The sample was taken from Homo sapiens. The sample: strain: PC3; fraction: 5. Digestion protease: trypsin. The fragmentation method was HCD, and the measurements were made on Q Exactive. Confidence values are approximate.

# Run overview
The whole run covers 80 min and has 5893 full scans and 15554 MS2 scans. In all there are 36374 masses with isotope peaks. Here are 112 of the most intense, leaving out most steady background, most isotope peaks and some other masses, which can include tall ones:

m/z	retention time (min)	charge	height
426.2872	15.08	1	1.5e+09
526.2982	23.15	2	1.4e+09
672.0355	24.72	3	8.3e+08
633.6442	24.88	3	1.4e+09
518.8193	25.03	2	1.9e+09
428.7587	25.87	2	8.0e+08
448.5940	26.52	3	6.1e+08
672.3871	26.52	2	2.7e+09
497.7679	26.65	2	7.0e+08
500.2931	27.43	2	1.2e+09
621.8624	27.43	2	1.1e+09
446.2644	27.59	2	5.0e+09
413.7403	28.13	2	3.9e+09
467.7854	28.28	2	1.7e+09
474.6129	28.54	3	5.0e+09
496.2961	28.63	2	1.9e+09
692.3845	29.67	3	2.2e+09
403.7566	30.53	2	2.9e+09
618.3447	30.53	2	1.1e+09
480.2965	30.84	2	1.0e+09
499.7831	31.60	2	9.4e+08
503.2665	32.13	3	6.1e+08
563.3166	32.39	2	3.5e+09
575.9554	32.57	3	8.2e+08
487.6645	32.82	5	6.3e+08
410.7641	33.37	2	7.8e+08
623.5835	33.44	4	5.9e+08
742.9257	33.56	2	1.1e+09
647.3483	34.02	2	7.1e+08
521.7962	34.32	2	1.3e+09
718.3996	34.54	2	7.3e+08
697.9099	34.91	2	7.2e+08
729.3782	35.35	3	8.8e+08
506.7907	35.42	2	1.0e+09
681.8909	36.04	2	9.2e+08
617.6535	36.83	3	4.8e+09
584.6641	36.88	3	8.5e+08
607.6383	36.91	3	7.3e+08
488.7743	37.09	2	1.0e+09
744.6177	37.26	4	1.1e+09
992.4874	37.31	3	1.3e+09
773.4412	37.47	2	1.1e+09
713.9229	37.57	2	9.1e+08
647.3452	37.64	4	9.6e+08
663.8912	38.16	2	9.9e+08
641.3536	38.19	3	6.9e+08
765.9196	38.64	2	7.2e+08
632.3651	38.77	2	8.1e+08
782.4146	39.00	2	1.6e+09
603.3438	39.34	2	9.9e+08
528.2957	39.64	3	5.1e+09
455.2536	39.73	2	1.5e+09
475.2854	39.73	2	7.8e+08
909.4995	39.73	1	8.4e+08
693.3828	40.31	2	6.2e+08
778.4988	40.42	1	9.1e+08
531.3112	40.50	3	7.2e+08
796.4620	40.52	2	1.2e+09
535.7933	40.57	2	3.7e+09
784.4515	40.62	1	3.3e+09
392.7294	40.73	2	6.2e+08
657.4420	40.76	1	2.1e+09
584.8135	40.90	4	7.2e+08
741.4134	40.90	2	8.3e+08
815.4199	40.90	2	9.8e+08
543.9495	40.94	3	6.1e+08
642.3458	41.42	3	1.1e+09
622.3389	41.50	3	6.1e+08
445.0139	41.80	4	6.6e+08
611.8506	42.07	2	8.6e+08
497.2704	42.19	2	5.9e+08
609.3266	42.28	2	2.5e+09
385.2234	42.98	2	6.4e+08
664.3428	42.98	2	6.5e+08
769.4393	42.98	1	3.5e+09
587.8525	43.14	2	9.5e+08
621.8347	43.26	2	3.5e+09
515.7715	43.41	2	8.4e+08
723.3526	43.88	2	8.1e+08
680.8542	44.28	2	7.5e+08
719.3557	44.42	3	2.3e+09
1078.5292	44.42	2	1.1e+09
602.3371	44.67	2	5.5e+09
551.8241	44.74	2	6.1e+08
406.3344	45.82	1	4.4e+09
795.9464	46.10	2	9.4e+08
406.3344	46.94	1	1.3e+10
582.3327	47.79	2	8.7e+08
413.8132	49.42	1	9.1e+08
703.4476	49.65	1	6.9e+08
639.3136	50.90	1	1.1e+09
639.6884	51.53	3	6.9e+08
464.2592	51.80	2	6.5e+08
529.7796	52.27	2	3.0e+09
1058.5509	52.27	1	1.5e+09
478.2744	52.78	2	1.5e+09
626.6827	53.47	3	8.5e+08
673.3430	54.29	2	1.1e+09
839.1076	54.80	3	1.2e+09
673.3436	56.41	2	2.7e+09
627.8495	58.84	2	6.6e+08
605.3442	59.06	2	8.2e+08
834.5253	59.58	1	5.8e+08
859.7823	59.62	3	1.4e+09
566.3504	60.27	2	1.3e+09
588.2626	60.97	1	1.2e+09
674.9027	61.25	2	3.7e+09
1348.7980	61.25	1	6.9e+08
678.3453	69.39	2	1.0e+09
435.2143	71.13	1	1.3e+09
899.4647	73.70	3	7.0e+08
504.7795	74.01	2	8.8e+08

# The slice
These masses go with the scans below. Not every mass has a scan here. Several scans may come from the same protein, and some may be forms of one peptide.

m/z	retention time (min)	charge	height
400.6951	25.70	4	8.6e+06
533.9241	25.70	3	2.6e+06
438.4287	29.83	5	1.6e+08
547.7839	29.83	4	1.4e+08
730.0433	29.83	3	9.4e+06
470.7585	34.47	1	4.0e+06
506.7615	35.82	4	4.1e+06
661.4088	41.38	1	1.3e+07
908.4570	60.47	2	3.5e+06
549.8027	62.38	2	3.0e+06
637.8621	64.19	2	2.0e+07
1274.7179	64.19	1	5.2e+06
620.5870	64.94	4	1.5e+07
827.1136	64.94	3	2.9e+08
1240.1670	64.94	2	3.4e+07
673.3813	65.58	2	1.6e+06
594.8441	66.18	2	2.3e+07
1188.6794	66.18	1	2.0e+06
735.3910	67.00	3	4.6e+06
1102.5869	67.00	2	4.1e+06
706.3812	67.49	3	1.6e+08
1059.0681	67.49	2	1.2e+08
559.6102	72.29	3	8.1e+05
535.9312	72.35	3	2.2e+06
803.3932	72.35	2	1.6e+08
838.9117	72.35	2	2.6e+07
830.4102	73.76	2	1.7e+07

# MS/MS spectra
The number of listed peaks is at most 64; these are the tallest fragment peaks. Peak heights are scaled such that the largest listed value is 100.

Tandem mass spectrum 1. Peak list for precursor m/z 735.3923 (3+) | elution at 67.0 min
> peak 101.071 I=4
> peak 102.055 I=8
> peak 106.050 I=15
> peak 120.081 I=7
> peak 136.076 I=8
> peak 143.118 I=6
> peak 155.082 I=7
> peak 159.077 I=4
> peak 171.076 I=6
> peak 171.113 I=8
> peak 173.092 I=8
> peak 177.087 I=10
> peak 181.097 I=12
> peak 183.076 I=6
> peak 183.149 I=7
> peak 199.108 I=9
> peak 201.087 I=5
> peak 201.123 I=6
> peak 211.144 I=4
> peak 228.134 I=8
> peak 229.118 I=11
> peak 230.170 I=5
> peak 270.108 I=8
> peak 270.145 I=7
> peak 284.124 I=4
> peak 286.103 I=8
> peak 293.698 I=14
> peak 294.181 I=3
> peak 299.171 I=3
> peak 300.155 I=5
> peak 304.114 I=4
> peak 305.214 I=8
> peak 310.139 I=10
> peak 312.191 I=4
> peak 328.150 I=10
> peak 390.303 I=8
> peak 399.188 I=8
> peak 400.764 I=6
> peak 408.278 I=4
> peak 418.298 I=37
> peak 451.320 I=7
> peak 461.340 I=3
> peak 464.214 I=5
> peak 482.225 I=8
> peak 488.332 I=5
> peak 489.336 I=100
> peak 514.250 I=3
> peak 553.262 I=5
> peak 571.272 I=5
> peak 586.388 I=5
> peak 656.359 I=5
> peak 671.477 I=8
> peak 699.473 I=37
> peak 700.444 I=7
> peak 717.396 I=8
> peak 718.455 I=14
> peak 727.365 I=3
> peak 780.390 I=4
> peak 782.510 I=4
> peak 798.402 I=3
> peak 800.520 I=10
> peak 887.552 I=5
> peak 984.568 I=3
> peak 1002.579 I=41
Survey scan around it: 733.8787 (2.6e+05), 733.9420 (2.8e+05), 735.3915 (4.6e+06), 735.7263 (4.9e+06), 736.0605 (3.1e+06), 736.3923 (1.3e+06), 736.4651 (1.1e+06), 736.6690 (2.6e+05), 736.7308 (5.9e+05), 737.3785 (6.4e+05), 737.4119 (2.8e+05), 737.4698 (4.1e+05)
Fragment assignments:
mz,ion
106.050,y1
177.087,y2
418.298,b1
489.336,b2
586.388,b3
699.473,b4
800.520,b5
887.552,b6
1002.579,b7
159.077,y2-H2O
782.510,b5-H2O
984.568,b7-H2O
390.303,a1
461.340,a2
671.477,a4
143.118,int(AV-CO)
155.082,int(AT-H2O)
171.113,int(AV)
173.092,int(AT)
181.097,int(PT-H2O)
183.076,int(EA-H2O)
183.149,int(PI-CO)
199.108,int(PT)
201.087,int(EA)
201.123,int(VE-CO)
211.144,int(PI)
228.134,int(AVG)
229.118,int(VE)
286.103,int(TSD-H2O)
294.181,int(PIT-H2O)
299.171,int(AVGA)
300.155,int(AVE)
304.114,int(TSD)
310.139,int(PTE-H2O)
312.191,int(PIT)
328.150,int(PTE)
399.188,int(PTEA)
514.250,int(PITSD)
571.272,int(PTEATA)
102.055,immonium E
305.214,whole tag
Rank 1: (tmtpro)-LAPITSDPTEATAVGAVEAS, probability 0.90

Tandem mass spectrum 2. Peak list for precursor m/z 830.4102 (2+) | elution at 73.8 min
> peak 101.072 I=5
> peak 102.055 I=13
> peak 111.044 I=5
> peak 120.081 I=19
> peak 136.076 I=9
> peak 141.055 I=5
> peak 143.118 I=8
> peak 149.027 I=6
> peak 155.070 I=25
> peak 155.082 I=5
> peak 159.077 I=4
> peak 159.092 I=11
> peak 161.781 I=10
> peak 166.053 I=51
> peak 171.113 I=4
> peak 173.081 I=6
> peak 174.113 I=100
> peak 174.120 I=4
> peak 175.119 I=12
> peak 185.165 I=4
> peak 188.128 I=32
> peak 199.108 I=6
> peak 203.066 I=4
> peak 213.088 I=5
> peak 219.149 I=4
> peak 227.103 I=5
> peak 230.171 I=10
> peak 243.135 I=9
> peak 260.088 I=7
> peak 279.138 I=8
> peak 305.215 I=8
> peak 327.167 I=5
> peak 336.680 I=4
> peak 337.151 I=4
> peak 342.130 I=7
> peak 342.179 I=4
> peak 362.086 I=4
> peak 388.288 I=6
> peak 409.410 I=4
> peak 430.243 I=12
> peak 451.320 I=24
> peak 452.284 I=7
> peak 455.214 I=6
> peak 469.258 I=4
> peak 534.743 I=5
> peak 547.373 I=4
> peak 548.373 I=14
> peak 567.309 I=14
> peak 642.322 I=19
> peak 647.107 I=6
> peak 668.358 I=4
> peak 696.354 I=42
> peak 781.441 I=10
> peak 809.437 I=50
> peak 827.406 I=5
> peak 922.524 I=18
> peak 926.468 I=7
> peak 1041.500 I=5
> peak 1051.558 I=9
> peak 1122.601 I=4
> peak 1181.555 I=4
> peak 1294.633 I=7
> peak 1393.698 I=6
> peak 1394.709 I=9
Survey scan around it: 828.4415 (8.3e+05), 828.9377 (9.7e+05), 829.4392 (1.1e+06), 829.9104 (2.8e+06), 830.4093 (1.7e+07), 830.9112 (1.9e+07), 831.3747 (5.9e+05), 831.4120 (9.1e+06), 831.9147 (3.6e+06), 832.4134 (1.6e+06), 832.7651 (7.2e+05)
Fragment assignments:
mz,ion
166.053,y1
279.138,y2
452.284,b1
567.309,b2
696.354,b3
809.437,b4
922.524,b5
1051.558,b6
1122.601,b7
668.358,a3
781.441,a4
260.088,int(SDG)
102.055,immonium E
120.081,immonium F
305.215,whole tag
Rank 1: (tmtpro)-FDEILEASDGIM(ox), probability 0.99

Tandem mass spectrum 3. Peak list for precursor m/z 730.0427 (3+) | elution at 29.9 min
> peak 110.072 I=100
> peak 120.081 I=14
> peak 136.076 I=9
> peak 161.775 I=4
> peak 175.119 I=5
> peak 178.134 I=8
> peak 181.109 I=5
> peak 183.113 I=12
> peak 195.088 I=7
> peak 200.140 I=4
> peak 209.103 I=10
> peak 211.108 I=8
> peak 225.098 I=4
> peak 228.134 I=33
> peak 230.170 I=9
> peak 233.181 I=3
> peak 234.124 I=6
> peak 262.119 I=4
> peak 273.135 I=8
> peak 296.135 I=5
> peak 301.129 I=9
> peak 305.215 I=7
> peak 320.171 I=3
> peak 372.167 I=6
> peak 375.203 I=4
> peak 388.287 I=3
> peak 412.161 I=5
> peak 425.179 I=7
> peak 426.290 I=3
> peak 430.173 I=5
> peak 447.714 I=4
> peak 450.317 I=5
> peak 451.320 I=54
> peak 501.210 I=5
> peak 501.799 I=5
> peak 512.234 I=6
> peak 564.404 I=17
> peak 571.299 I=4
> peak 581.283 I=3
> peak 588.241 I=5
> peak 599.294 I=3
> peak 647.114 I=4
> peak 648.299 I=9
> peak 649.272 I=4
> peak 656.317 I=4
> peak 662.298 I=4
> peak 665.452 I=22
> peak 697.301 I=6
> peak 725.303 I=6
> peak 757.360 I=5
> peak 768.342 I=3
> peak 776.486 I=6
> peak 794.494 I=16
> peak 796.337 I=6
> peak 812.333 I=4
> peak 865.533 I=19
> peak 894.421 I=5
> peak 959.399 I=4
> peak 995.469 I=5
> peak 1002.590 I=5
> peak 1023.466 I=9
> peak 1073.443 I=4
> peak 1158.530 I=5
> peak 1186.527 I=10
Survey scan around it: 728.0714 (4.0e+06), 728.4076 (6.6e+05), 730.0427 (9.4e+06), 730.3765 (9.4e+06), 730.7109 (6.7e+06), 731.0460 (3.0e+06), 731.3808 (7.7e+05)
Fragment assignments:
mz,ion
451.320,y1
564.404,y2
665.452,y3
794.494,y4
865.533,y5
1002.590,y6
501.799,y6++
228.134,b2
375.203,b3
599.294,b5
656.317,b6
757.360,b7
894.421,b8
447.714,b8++
1023.466,b9
512.234,b9++
1186.527,b10
662.298,b11++
776.486,y4-H2O
211.108,b2-NH3
581.283,b5-H2O
200.140,a2
571.299,a5
995.469,a9
1158.530,a10
181.109,int(HA-CO)
195.088,int(HG)
209.103,int(HA)
225.098,int(SH)
234.124,int(NF-CO)
262.119,int(NF)
273.135,int(YH-CO)
296.135,int(HGT)
301.129,int(YH)
372.167,int(FSH)
412.161,int(HEY-H2O)
425.179,int(GTHE)
430.173,int(HEY)
501.210,int(EYHA)
110.072,immonium H
120.081,immonium F
136.076,immonium Y
305.215,whole tag
Rank 1: LNFSHGTHEYHAETIK(tmtpro), probability 0.99

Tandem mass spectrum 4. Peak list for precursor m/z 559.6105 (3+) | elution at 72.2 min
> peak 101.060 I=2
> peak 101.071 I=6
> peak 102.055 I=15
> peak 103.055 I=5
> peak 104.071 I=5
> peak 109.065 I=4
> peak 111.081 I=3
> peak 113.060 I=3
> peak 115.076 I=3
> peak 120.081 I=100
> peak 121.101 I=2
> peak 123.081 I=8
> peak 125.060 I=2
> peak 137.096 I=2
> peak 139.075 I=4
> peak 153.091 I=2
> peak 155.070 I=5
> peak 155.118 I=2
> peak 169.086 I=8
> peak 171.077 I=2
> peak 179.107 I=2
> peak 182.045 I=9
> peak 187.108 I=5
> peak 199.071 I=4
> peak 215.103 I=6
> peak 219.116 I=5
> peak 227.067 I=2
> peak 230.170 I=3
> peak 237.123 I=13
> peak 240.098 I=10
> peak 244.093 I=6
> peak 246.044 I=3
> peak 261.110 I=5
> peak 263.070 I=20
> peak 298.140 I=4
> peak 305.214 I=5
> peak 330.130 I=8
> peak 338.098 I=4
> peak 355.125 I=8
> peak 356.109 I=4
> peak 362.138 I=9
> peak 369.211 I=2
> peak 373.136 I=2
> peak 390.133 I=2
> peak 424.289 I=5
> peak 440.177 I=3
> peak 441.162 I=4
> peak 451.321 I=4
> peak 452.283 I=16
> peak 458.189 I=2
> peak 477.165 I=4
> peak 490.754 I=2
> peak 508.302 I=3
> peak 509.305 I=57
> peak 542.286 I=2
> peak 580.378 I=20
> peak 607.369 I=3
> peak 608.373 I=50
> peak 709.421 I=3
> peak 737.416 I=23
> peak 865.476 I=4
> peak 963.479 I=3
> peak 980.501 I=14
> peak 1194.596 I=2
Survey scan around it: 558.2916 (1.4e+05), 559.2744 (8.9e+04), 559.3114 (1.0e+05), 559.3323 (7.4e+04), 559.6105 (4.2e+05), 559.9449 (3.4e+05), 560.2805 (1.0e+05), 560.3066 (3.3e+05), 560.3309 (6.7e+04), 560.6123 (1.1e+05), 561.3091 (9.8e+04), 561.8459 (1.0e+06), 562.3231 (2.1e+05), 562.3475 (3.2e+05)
Fragment assignments:
mz,ion
237.123,y2
452.283,b1
509.305,b2
608.373,b3
737.416,b4
865.476,b5
980.501,b6
1194.596,b8
963.479,b6-NH3
424.289,a1
580.378,a3
709.421,a4
187.108,int(DV-CO)
215.103,int(DV)
244.093,int(QD)
263.070,int(DM(ox))
330.130,int(DVD)
355.125,int(EQD-H2O)
362.138,int(VDM(ox))
373.136,int(EQD)
458.189,int(QDVD)
477.165,int(DVDM(ox))
101.071,immonium Q
102.055,immonium E
120.081,immonium F
305.214,whole tag
Rank 1: (tmtpro)-FGVEQDVDM(ox)VFA, probability 0.99

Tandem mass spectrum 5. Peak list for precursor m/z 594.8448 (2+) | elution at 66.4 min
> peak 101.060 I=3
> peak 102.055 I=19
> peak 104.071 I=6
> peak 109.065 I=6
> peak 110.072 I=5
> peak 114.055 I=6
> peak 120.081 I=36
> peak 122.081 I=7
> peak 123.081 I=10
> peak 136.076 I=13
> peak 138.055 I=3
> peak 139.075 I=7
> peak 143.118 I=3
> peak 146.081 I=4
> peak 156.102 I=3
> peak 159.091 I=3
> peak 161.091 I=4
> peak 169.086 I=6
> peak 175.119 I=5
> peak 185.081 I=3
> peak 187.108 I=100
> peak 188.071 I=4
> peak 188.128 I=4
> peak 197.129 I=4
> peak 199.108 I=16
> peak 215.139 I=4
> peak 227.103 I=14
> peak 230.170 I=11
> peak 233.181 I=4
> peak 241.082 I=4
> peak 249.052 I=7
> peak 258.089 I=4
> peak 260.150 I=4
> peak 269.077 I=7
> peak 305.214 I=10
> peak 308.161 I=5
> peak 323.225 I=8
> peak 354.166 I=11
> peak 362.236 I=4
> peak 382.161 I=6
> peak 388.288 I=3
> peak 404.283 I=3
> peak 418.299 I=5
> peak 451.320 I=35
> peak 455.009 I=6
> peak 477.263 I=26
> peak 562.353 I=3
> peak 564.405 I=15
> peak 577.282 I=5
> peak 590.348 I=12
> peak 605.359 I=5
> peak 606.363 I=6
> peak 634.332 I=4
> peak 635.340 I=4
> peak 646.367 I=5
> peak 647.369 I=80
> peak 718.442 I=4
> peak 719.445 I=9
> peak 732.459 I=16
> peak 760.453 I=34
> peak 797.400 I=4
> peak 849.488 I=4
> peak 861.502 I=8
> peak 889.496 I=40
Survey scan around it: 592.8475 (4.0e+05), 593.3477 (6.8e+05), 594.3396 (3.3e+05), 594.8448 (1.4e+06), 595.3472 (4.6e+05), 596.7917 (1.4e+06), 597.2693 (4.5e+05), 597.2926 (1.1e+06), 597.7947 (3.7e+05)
Fragment assignments:
mz,ion
187.108,y2
362.236,b1
477.263,b2
590.348,b3
647.369,b4
760.453,b5
889.496,b6
562.353,a3
732.459,a5
861.502,a6
102.055,immonium E
305.214,whole tag
Rank 1: (tmtpro)-GDLGIEIPA, probability 0.99

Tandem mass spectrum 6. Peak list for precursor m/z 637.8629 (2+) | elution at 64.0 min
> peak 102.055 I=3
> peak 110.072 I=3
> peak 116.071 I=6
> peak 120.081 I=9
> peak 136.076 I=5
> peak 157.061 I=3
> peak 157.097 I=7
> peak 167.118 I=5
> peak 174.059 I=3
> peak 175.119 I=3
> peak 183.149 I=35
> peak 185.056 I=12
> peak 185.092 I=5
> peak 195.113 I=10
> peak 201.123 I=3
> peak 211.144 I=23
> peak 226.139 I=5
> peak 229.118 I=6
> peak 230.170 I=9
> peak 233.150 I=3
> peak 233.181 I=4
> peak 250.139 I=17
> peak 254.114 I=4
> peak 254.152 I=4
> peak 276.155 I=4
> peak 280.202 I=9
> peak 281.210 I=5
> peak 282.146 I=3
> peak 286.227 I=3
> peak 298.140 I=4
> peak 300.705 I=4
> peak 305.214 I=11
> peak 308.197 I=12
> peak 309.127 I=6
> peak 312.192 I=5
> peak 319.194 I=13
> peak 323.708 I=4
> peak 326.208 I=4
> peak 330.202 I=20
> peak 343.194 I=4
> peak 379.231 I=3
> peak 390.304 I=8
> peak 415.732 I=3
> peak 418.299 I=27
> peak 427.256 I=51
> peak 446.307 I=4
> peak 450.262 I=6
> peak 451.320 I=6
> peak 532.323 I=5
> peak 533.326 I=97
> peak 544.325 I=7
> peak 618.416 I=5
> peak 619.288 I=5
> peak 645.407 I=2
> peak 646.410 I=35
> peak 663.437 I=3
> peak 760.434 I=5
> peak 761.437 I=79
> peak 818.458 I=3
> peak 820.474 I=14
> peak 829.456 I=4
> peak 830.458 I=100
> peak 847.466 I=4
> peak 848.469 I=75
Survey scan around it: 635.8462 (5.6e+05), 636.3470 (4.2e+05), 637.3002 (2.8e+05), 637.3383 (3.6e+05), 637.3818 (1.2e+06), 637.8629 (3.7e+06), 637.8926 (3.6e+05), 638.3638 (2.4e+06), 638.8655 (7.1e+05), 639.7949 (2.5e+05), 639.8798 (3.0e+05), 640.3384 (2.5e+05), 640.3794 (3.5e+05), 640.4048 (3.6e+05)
Fragment assignments:
mz,ion
233.150,y2
330.202,y3
427.256,y4
418.299,b1
533.326,b2
646.410,b3
761.437,b4
848.469,b5
102.055,y1-H2O
312.192,y3-H2O
830.458,b5-H2O
390.304,a1
618.416,a3
820.474,a5
157.097,int(SP-CO)
167.118,int(PP-CO)
183.149,int(PI-CO)
185.092,int(SP)
195.113,int(PP)
201.123,int(DI-CO)
211.144,int(PI)
229.118,int(DI)
282.146,int(SPP)
308.197,int(PPI)
305.214,whole tag
Rank 1: (tmtpro)-LDIDSPPIT, probability 0.99

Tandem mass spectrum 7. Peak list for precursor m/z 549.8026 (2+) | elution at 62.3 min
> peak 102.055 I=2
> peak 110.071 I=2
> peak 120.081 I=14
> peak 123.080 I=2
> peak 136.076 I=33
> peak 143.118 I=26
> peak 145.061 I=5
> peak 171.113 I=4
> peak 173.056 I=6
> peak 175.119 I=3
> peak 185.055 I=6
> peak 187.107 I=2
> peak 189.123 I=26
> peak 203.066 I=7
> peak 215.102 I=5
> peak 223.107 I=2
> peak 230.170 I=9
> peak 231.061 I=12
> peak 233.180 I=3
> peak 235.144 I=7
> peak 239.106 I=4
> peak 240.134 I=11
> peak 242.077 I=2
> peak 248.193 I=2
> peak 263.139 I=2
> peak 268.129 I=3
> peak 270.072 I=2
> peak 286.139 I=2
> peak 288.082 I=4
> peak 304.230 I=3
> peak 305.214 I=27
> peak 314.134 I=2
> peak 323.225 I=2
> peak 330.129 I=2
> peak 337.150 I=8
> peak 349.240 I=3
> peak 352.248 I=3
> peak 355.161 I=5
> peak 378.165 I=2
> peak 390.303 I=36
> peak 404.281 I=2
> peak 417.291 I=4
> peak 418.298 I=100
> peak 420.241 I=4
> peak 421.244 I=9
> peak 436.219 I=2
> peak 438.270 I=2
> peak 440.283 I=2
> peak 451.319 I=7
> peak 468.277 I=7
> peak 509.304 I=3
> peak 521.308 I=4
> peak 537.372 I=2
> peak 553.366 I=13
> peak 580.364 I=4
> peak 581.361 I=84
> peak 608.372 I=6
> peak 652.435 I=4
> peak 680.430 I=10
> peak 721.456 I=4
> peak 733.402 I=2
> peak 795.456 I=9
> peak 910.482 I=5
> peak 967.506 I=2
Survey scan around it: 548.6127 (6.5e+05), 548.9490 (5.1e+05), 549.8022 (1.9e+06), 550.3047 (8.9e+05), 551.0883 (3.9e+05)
Fragment assignments:
mz,ion
189.123,y2
418.298,b1
581.361,b2
680.430,b3
795.456,b4
910.482,b5
967.506,b6
171.113,y2-H2O
286.139,y3-H2O
390.303,a1
553.366,a2
652.435,a3
145.061,int(DG-CO)
173.056,int(DG)
187.107,int(VD-CO)
203.066,int(DD-CO)
215.102,int(VD)
231.061,int(DD)
235.144,int(YV-CO)
263.139,int(YV)
288.082,int(DDG)
330.129,int(VDD)
378.165,int(YVD)
136.076,immonium Y
305.214,whole tag
Rank 1: (tmtpro)-IYVDDGL, probability 0.98

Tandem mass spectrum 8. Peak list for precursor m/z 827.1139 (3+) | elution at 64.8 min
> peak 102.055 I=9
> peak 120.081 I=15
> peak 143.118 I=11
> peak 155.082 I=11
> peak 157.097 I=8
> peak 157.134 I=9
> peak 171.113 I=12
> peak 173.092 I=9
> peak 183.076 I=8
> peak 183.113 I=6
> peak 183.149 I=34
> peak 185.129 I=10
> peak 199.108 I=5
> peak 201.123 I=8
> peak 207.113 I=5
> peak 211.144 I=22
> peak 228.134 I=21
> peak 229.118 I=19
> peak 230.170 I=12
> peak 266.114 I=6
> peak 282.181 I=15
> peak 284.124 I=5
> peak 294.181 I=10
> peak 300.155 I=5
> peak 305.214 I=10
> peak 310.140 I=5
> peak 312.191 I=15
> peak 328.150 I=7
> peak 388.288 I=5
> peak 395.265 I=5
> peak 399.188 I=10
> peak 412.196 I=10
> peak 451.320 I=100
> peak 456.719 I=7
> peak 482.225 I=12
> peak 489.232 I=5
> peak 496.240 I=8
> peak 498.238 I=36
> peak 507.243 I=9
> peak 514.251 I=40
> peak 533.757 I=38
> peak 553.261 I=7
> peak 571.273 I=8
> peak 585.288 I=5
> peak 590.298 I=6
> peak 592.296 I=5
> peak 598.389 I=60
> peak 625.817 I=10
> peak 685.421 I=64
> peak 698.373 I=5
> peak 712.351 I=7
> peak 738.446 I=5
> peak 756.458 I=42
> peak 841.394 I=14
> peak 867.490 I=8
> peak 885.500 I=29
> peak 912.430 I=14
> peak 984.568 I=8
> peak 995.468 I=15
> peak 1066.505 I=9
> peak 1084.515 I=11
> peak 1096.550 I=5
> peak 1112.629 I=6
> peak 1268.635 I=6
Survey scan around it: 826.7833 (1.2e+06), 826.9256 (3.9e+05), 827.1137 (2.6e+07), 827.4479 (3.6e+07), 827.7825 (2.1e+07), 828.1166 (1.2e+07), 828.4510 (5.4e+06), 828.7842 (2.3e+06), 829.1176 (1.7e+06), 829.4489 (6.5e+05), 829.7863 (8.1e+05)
Fragment assignments:
mz,ion
451.320,y1
598.389,y2
685.421,y3
756.458,y4
885.500,y5
984.568,y6
1112.629,y8
185.129,b2
282.181,b3
395.265,b4
698.373,b7
1096.550,b11
1268.635,b13
738.446,y4-H2O
867.490,y5-H2O
157.134,a2
143.118,int(AV-CO)
155.082,int(AT-H2O)
157.097,int(VG)
171.113,int(AV)
173.092,int(AT)
183.149,int(PI-CO)
199.108,int(PT)
201.123,int(VE-CO)
211.144,int(PI)
228.134,int(AVG)
229.118,int(VE)
294.181,int(PIT-H2O)
300.155,int(AVE)
310.140,int(PTE-H2O)
312.191,int(PIT)
328.150,int(PTE)
399.188,int(PTEA)
514.251,int(PITSD)
571.273,int(PTEATA)
102.055,immonium E
120.081,immonium F
305.214,whole tag
Rank 1: LAPITSDPTEATAVGAVEASFK(tmtpro), probability 0.99

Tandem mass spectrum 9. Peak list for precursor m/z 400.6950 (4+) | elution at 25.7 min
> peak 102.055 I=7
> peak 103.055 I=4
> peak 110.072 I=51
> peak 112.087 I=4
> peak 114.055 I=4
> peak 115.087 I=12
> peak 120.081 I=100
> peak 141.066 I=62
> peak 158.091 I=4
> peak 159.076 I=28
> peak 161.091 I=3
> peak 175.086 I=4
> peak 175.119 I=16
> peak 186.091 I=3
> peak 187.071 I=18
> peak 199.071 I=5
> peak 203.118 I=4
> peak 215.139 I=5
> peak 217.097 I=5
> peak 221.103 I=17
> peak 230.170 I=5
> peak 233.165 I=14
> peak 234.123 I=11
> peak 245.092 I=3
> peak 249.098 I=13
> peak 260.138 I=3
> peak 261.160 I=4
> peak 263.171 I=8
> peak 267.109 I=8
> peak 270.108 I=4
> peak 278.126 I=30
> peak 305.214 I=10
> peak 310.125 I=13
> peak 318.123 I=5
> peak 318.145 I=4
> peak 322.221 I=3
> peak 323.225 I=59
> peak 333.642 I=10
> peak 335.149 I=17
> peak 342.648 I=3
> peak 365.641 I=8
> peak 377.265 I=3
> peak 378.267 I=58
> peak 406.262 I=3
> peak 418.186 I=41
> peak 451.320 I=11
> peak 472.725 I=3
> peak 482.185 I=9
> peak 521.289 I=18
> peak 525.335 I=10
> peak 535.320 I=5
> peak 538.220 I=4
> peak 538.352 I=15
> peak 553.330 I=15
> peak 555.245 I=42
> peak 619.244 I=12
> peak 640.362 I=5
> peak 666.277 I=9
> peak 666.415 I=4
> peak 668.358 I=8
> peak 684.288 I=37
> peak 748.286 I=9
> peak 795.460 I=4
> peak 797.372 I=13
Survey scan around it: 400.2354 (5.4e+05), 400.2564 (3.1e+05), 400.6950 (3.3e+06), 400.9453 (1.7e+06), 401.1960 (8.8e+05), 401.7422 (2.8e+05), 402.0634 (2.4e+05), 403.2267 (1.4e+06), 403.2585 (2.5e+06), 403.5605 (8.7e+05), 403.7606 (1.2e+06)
Fragment assignments:
mz,ion
175.119,y1
335.149,y2
482.185,y3
619.244,y4
310.125,y4++
748.286,y5
555.245,y8++
278.126,y8++++
158.091,y1-NH3
318.123,y2-NH3
418.186,y3-CH4SO
684.288,y5-CH4SO
365.641,y5-H2O++
797.372,y6-CH4SO
102.055,immonium E
110.072,immonium H
112.087,immonium R-NH3
120.081,immonium F
305.214,whole tag
Rank 1: (tmtpro)-ADTFLEHM(ox)C(cam)R, probability 0.99

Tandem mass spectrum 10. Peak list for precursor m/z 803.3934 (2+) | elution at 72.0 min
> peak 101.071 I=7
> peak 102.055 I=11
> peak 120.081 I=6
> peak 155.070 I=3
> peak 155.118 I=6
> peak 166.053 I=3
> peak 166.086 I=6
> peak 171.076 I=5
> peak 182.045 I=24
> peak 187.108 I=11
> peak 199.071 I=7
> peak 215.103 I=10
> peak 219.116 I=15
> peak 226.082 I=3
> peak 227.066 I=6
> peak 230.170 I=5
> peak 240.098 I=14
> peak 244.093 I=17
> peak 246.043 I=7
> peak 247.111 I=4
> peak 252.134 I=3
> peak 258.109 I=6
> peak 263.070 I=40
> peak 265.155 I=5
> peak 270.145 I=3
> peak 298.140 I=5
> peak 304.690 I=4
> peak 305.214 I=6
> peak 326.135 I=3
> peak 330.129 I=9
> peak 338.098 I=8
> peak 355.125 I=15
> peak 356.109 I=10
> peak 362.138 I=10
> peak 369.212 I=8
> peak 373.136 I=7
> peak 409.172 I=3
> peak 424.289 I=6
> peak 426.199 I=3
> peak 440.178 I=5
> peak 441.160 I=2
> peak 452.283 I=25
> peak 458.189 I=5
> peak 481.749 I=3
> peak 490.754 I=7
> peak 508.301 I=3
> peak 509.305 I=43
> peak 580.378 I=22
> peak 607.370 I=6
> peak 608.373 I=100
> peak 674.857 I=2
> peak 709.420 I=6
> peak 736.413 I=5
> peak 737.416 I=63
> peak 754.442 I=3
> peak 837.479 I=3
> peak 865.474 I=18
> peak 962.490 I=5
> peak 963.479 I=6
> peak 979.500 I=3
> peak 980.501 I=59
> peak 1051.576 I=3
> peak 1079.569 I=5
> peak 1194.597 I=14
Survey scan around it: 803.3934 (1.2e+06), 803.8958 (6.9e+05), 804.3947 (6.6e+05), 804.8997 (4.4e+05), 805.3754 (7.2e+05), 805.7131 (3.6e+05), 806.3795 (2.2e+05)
Relative to scan 4, this peptide measures about 71.04 Da lighter. The peaks in common include that scan's b1, b2, b3, b4, b5, b6 and b8. Shifted by that mass: that scan's y2 to 166.086 (y1 here).
Fragment assignments:
mz,ion
166.086,y1
265.155,y2
452.283,b1
509.305,b2
608.373,b3
737.416,b4
865.474,b5
980.501,b6
1079.569,b7
1194.597,b8
962.490,b6-H2O
963.479,b6-NH3
424.289,a1
580.378,a3
709.420,a4
837.479,a5
1051.576,a7
187.108,int(DV-CO)
215.103,int(DV)
219.116,int(M(ox)V-CO)
240.098,int(EQ-H2O)
244.093,int(QD)
247.111,int(M(ox)V)
258.109,int(EQ)
263.070,int(DM(ox))
330.129,int(DVD)
355.125,int(EQD-H2O)
362.138,int(VDM(ox))
373.136,int(EQD)
458.189,int(QDVD)
101.071,immonium Q
102.055,immonium E
120.081,immonium F
305.214,whole tag
Rank 1: (tmtpro)-FGVEQDVDM(ox)VF, probability 0.99

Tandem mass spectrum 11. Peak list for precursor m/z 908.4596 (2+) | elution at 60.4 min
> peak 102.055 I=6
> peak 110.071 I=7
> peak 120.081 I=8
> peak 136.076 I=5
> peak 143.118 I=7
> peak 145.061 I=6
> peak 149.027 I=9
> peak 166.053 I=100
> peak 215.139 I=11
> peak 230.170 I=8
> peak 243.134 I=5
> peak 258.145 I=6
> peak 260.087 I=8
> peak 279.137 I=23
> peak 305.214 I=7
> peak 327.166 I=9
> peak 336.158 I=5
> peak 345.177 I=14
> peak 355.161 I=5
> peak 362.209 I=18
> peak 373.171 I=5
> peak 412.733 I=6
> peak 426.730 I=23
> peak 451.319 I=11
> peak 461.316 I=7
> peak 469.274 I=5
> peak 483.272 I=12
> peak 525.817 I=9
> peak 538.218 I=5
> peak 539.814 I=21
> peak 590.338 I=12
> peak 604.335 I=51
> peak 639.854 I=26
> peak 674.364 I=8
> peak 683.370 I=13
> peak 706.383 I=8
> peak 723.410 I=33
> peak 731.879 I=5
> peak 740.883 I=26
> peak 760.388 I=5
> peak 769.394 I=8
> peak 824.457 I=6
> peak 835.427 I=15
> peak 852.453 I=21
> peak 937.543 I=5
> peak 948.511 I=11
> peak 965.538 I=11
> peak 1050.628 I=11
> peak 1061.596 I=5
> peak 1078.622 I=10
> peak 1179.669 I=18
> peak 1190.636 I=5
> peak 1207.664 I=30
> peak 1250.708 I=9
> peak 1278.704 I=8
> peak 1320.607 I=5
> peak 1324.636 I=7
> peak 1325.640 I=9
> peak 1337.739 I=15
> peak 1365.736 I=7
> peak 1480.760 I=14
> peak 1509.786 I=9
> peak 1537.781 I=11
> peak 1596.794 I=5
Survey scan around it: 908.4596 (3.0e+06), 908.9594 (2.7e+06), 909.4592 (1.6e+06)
Relative to scan 2, this peptide measures about 156.10 Da heavier. The peaks in common include scan 2's y1 and y2. Moved by the same mass: scan 2's b2 to 723.410 (b3 here), b3 to 852.453 (b4 here), b4 to 965.538 (b5 here), b5 to 1078.622 (b6 here), b6 to 1207.664 (b7 here).
Fragment assignments:
mz,ion
166.053,y1
279.137,y2
336.158,y3
538.218,y5
461.316,b1
723.410,b3
852.453,b4
965.538,b5
1078.622,b6
539.814,b6++
1207.664,b7
604.335,b7++
1278.704,b8
639.854,b8++
1365.736,b9
683.370,b9++
1480.760,b10
740.883,b10++
1537.781,b11
769.394,b11++
215.139,y2-CH4SO
706.383,b3-NH3
835.427,b4-NH3
948.511,b5-NH3
1061.596,b6-NH3
1190.636,b7-NH3
674.364,b9-H2O++
731.879,b10-H2O++
760.388,b11-H2O++
824.457,a4
937.543,a5
1050.628,a6
1179.669,a7
1250.708,a8
1337.739,a9
1509.786,a11
243.134,int(EI)
260.087,int(SDG)
373.171,int(SDGI)
102.055,immonium E
120.081,immonium F
305.214,whole tag
Rank 1: (tmtpro)-RFDEILEASDGIM(ox), probability 0.99

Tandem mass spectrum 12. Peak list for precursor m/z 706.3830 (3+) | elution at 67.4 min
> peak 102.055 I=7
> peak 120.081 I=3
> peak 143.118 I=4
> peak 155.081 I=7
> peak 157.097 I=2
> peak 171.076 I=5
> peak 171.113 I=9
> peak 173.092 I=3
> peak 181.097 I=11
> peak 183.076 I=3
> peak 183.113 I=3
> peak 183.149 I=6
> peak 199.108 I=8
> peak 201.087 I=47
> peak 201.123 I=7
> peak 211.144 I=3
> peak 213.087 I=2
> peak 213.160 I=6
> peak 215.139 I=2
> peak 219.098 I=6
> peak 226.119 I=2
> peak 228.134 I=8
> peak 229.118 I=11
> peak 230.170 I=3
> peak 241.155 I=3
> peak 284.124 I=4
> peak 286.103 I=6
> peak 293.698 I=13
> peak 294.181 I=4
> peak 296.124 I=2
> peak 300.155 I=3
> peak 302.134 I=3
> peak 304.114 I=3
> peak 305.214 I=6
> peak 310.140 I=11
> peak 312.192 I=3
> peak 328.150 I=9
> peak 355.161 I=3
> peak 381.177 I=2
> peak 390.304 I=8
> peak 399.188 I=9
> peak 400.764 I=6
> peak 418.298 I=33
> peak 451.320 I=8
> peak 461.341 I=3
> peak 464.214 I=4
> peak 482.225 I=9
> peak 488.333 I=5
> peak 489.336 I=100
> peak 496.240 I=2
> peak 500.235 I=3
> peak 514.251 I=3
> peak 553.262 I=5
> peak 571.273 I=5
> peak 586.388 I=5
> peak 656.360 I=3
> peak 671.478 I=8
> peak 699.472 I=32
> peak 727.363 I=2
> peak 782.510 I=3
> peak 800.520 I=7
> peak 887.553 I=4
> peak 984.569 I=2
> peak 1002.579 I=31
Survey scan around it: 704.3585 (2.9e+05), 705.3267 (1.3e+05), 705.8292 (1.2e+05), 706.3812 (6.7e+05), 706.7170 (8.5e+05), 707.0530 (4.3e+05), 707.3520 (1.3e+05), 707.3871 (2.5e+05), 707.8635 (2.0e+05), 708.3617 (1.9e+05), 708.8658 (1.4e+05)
Compared with scan 1, the neutral mass is about 87.03 Da lighter. Shared peaks include scan 1's b1, b2, b3, b4, b5, b6 and b7.
Fragment assignments:
mz,ion
219.098,y2
418.298,b1
489.336,b2
586.388,b3
699.472,b4
800.520,b5
887.553,b6
1002.579,b7
201.087,y2-H2O
300.155,y3-H2O
782.510,b5-H2O
984.569,b7-H2O
390.304,a1
461.341,a2
671.478,a4
143.118,int(AV-CO)
155.081,int(AT-H2O)
157.097,int(VG)
171.113,int(AV)
173.092,int(AT)
181.097,int(PT-H2O)
183.149,int(PI-CO)
199.108,int(PT)
201.123,int(VE-CO)
211.144,int(PI)
213.087,int(DP)
215.139,int(IT)
228.134,int(AVG)
229.118,int(VE)
284.124,int(TEA-H2O)
286.103,int(TSD-H2O)
294.181,int(PIT-H2O)
302.134,int(TEA)
304.114,int(TSD)
310.140,int(PTE-H2O)
312.192,int(PIT)
328.150,int(PTE)
399.188,int(PTEA)
500.235,int(PTEAT)
514.251,int(PITSD)
571.273,int(PTEATA)
102.055,immonium E
305.214,whole tag
Rank 1: (tmtpro)-LAPITSDPTEATAVGAVEA, probability 0.90

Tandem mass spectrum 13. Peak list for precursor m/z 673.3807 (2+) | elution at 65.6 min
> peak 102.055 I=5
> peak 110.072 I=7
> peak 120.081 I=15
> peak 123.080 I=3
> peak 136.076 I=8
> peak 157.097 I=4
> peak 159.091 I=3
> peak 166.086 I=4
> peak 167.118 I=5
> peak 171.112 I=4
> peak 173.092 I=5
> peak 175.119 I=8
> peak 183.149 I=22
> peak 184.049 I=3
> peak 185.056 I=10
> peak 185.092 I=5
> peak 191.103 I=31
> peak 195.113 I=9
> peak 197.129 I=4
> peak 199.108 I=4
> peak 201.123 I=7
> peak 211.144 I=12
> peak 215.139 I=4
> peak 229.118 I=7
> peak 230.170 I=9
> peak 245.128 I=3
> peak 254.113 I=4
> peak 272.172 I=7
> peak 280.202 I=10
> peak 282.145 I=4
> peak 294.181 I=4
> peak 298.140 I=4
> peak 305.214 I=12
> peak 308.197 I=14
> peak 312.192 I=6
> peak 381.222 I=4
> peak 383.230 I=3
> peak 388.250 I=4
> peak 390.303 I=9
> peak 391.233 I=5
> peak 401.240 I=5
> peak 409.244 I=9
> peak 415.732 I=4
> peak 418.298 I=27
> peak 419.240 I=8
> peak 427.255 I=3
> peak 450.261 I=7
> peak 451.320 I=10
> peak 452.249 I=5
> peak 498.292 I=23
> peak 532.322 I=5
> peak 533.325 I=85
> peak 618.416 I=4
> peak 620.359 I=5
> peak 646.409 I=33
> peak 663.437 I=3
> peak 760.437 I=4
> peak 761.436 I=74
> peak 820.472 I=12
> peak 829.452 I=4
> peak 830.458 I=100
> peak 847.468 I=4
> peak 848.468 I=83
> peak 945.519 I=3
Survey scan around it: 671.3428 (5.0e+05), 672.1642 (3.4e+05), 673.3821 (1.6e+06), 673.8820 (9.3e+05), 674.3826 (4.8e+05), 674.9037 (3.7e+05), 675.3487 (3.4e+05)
Compared with scan 6, the neutral mass is about 71.04 Da heavier. The peaks in common include that scan's b1, b2, b3, b4 and b5. Shifted by that mass: scan 6's y3 to 401.240 (y4 here), y4 to 498.292 (y5 here).
Fragment assignments:
mz,ion
191.103,y2
401.240,y4
498.292,y5
418.298,b1
533.325,b2
646.409,b3
761.436,b4
848.468,b5
945.519,b6
173.092,y2-H2O
383.230,y4-H2O
830.458,b5-H2O
390.303,a1
618.416,a3
820.472,a5
157.097,int(SP-CO)
167.118,int(PP-CO)
183.149,int(PI-CO)
185.092,int(SP)
195.113,int(PP)
197.129,int(IT-H2O)
201.123,int(DI-CO)
211.144,int(PI)
215.139,int(IT)
229.118,int(DI)
282.145,int(SPP)
294.181,int(PIT-H2O)
308.197,int(PPI)
312.192,int(PIT)
409.244,int(PPIT)
305.214,whole tag
Rank 1: (tmtpro)-LDIDSPPITA, probability 0.99

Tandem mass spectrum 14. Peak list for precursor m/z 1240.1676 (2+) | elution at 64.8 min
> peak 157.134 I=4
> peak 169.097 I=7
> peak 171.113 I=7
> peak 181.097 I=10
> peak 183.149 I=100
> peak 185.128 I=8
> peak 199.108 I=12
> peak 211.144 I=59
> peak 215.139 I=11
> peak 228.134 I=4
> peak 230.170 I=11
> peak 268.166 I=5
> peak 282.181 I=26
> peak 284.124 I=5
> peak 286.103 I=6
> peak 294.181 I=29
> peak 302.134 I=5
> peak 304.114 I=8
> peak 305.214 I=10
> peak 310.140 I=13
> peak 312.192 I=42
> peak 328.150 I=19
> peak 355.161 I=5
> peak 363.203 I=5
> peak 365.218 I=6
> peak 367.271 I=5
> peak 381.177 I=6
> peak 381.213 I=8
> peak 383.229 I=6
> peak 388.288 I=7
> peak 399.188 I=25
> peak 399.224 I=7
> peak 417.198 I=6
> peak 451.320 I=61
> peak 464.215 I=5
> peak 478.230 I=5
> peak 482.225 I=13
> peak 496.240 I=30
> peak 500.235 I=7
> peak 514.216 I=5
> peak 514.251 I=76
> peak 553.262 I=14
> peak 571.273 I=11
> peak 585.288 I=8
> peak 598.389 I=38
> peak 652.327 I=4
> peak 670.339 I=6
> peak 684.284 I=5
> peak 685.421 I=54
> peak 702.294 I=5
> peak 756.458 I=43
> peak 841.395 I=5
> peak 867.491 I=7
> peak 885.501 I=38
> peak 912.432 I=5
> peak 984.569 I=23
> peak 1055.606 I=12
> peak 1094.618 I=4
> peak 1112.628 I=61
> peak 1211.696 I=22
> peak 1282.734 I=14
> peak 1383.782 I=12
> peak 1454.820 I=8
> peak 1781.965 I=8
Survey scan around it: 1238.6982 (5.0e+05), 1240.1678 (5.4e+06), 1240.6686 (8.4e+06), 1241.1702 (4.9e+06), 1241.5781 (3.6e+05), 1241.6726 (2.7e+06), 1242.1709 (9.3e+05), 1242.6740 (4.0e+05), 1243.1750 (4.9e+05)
The same neutral mass as scan 8, in a different charge state and at about the same time. The peaks in common include that scan's b3, y1, y2, y3, y4, y5, y6 and y8.
Fragment assignments:
mz,ion
451.320,y1
598.389,y2
685.421,y3
756.458,y4
885.501,y5
984.569,y6
1055.606,y7
1112.628,y8
1211.696,y9
1282.734,y10
1383.782,y11
1454.820,y12
1781.965,y15
185.128,b2
282.181,b3
867.491,y5-H2O
1094.618,y8-H2O
157.134,a2
169.097,int(AP)
171.113,int(AV)
181.097,int(PT-H2O)
183.149,int(PI-CO)
199.108,int(PT)
211.144,int(PI)
215.139,int(IT)
228.134,int(AVG)
284.124,int(TEA-H2O)
286.103,int(TSD-H2O)
294.181,int(PIT-H2O)
302.134,int(TEA)
304.114,int(TSD)
310.140,int(PTE-H2O)
312.192,int(PIT)
328.150,int(PTE)
383.229,int(APIT)
399.188,int(PTEA)
399.224,int(PITS)
417.198,int(ITSD)
500.235,int(PTEAT)
514.251,int(PITSD)
571.273,int(PTEATA)
305.214,whole tag
Rank 1: LAPITSDPTEATAVGAVEASFK(tmtpro), probability 0.98

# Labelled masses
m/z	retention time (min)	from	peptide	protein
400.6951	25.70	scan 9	(tmtpro)-ADTFLEHM(ox)C(cam)R	PKM
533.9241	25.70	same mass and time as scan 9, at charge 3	(tmtpro)-ADTFLEHM(ox)C(cam)R	PKM
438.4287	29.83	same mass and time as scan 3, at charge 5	LNFSHGTHEYHAETIK(tmtpro)	PKM
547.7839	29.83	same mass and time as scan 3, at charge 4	LNFSHGTHEYHAETIK(tmtpro)	PKM
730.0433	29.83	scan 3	LNFSHGTHEYHAETIK(tmtpro)	PKM
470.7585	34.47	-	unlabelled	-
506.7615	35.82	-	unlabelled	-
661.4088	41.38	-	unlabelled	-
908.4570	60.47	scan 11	(tmtpro)-RFDEILEASDGIM(ox)	PKM
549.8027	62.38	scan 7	(tmtpro)-IYVDDGL	PKM
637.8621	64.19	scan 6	(tmtpro)-LDIDSPPIT	PKM
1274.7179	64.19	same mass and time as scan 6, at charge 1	(tmtpro)-LDIDSPPIT	PKM
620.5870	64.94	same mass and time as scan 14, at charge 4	LAPITSDPTEATAVGAVEASFK(tmtpro)	PKM
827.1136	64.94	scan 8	LAPITSDPTEATAVGAVEASFK(tmtpro)	PKM
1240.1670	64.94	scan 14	LAPITSDPTEATAVGAVEASFK(tmtpro)	PKM
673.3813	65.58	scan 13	(tmtpro)-LDIDSPPITA	PKM
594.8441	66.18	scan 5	(tmtpro)-GDLGIEIPA	PKM (or a close relative)
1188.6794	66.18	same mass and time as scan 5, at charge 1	(tmtpro)-GDLGIEIPA	PKM (or a close relative)
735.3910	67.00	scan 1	(tmtpro)-LAPITSDPTEATAVGAVEAS	PKM
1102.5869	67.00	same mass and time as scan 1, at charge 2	(tmtpro)-LAPITSDPTEATAVGAVEAS	PKM
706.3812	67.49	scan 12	(tmtpro)-LAPITSDPTEATAVGAVEA	PKM
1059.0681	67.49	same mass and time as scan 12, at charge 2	(tmtpro)-LAPITSDPTEATAVGAVEA	PKM
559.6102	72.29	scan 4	(tmtpro)-FGVEQDVDM(ox)VFA	PKM
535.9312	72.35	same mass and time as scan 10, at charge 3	(tmtpro)-FGVEQDVDM(ox)VF	PKM
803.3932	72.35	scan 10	(tmtpro)-FGVEQDVDM(ox)VF	PKM
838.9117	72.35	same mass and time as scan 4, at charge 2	(tmtpro)-FGVEQDVDM(ox)VFA	PKM
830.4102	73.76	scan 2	(tmtpro)-FDEILEASDGIM(ox)	PKM

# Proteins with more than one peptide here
- Scans 1, 2, 3, 4, 5, 6, 7, 8, 9, 10, 11, 12, 13 and 14: 13 peptides of Pyruvate kinase PKM (PKM, P14618). These scans cover residues 23-42, 74-89, 174-180, 231-242, 279-291, 295-303 and 401-422 of its 531 residues. 1 of the peptides could also come from a close relative.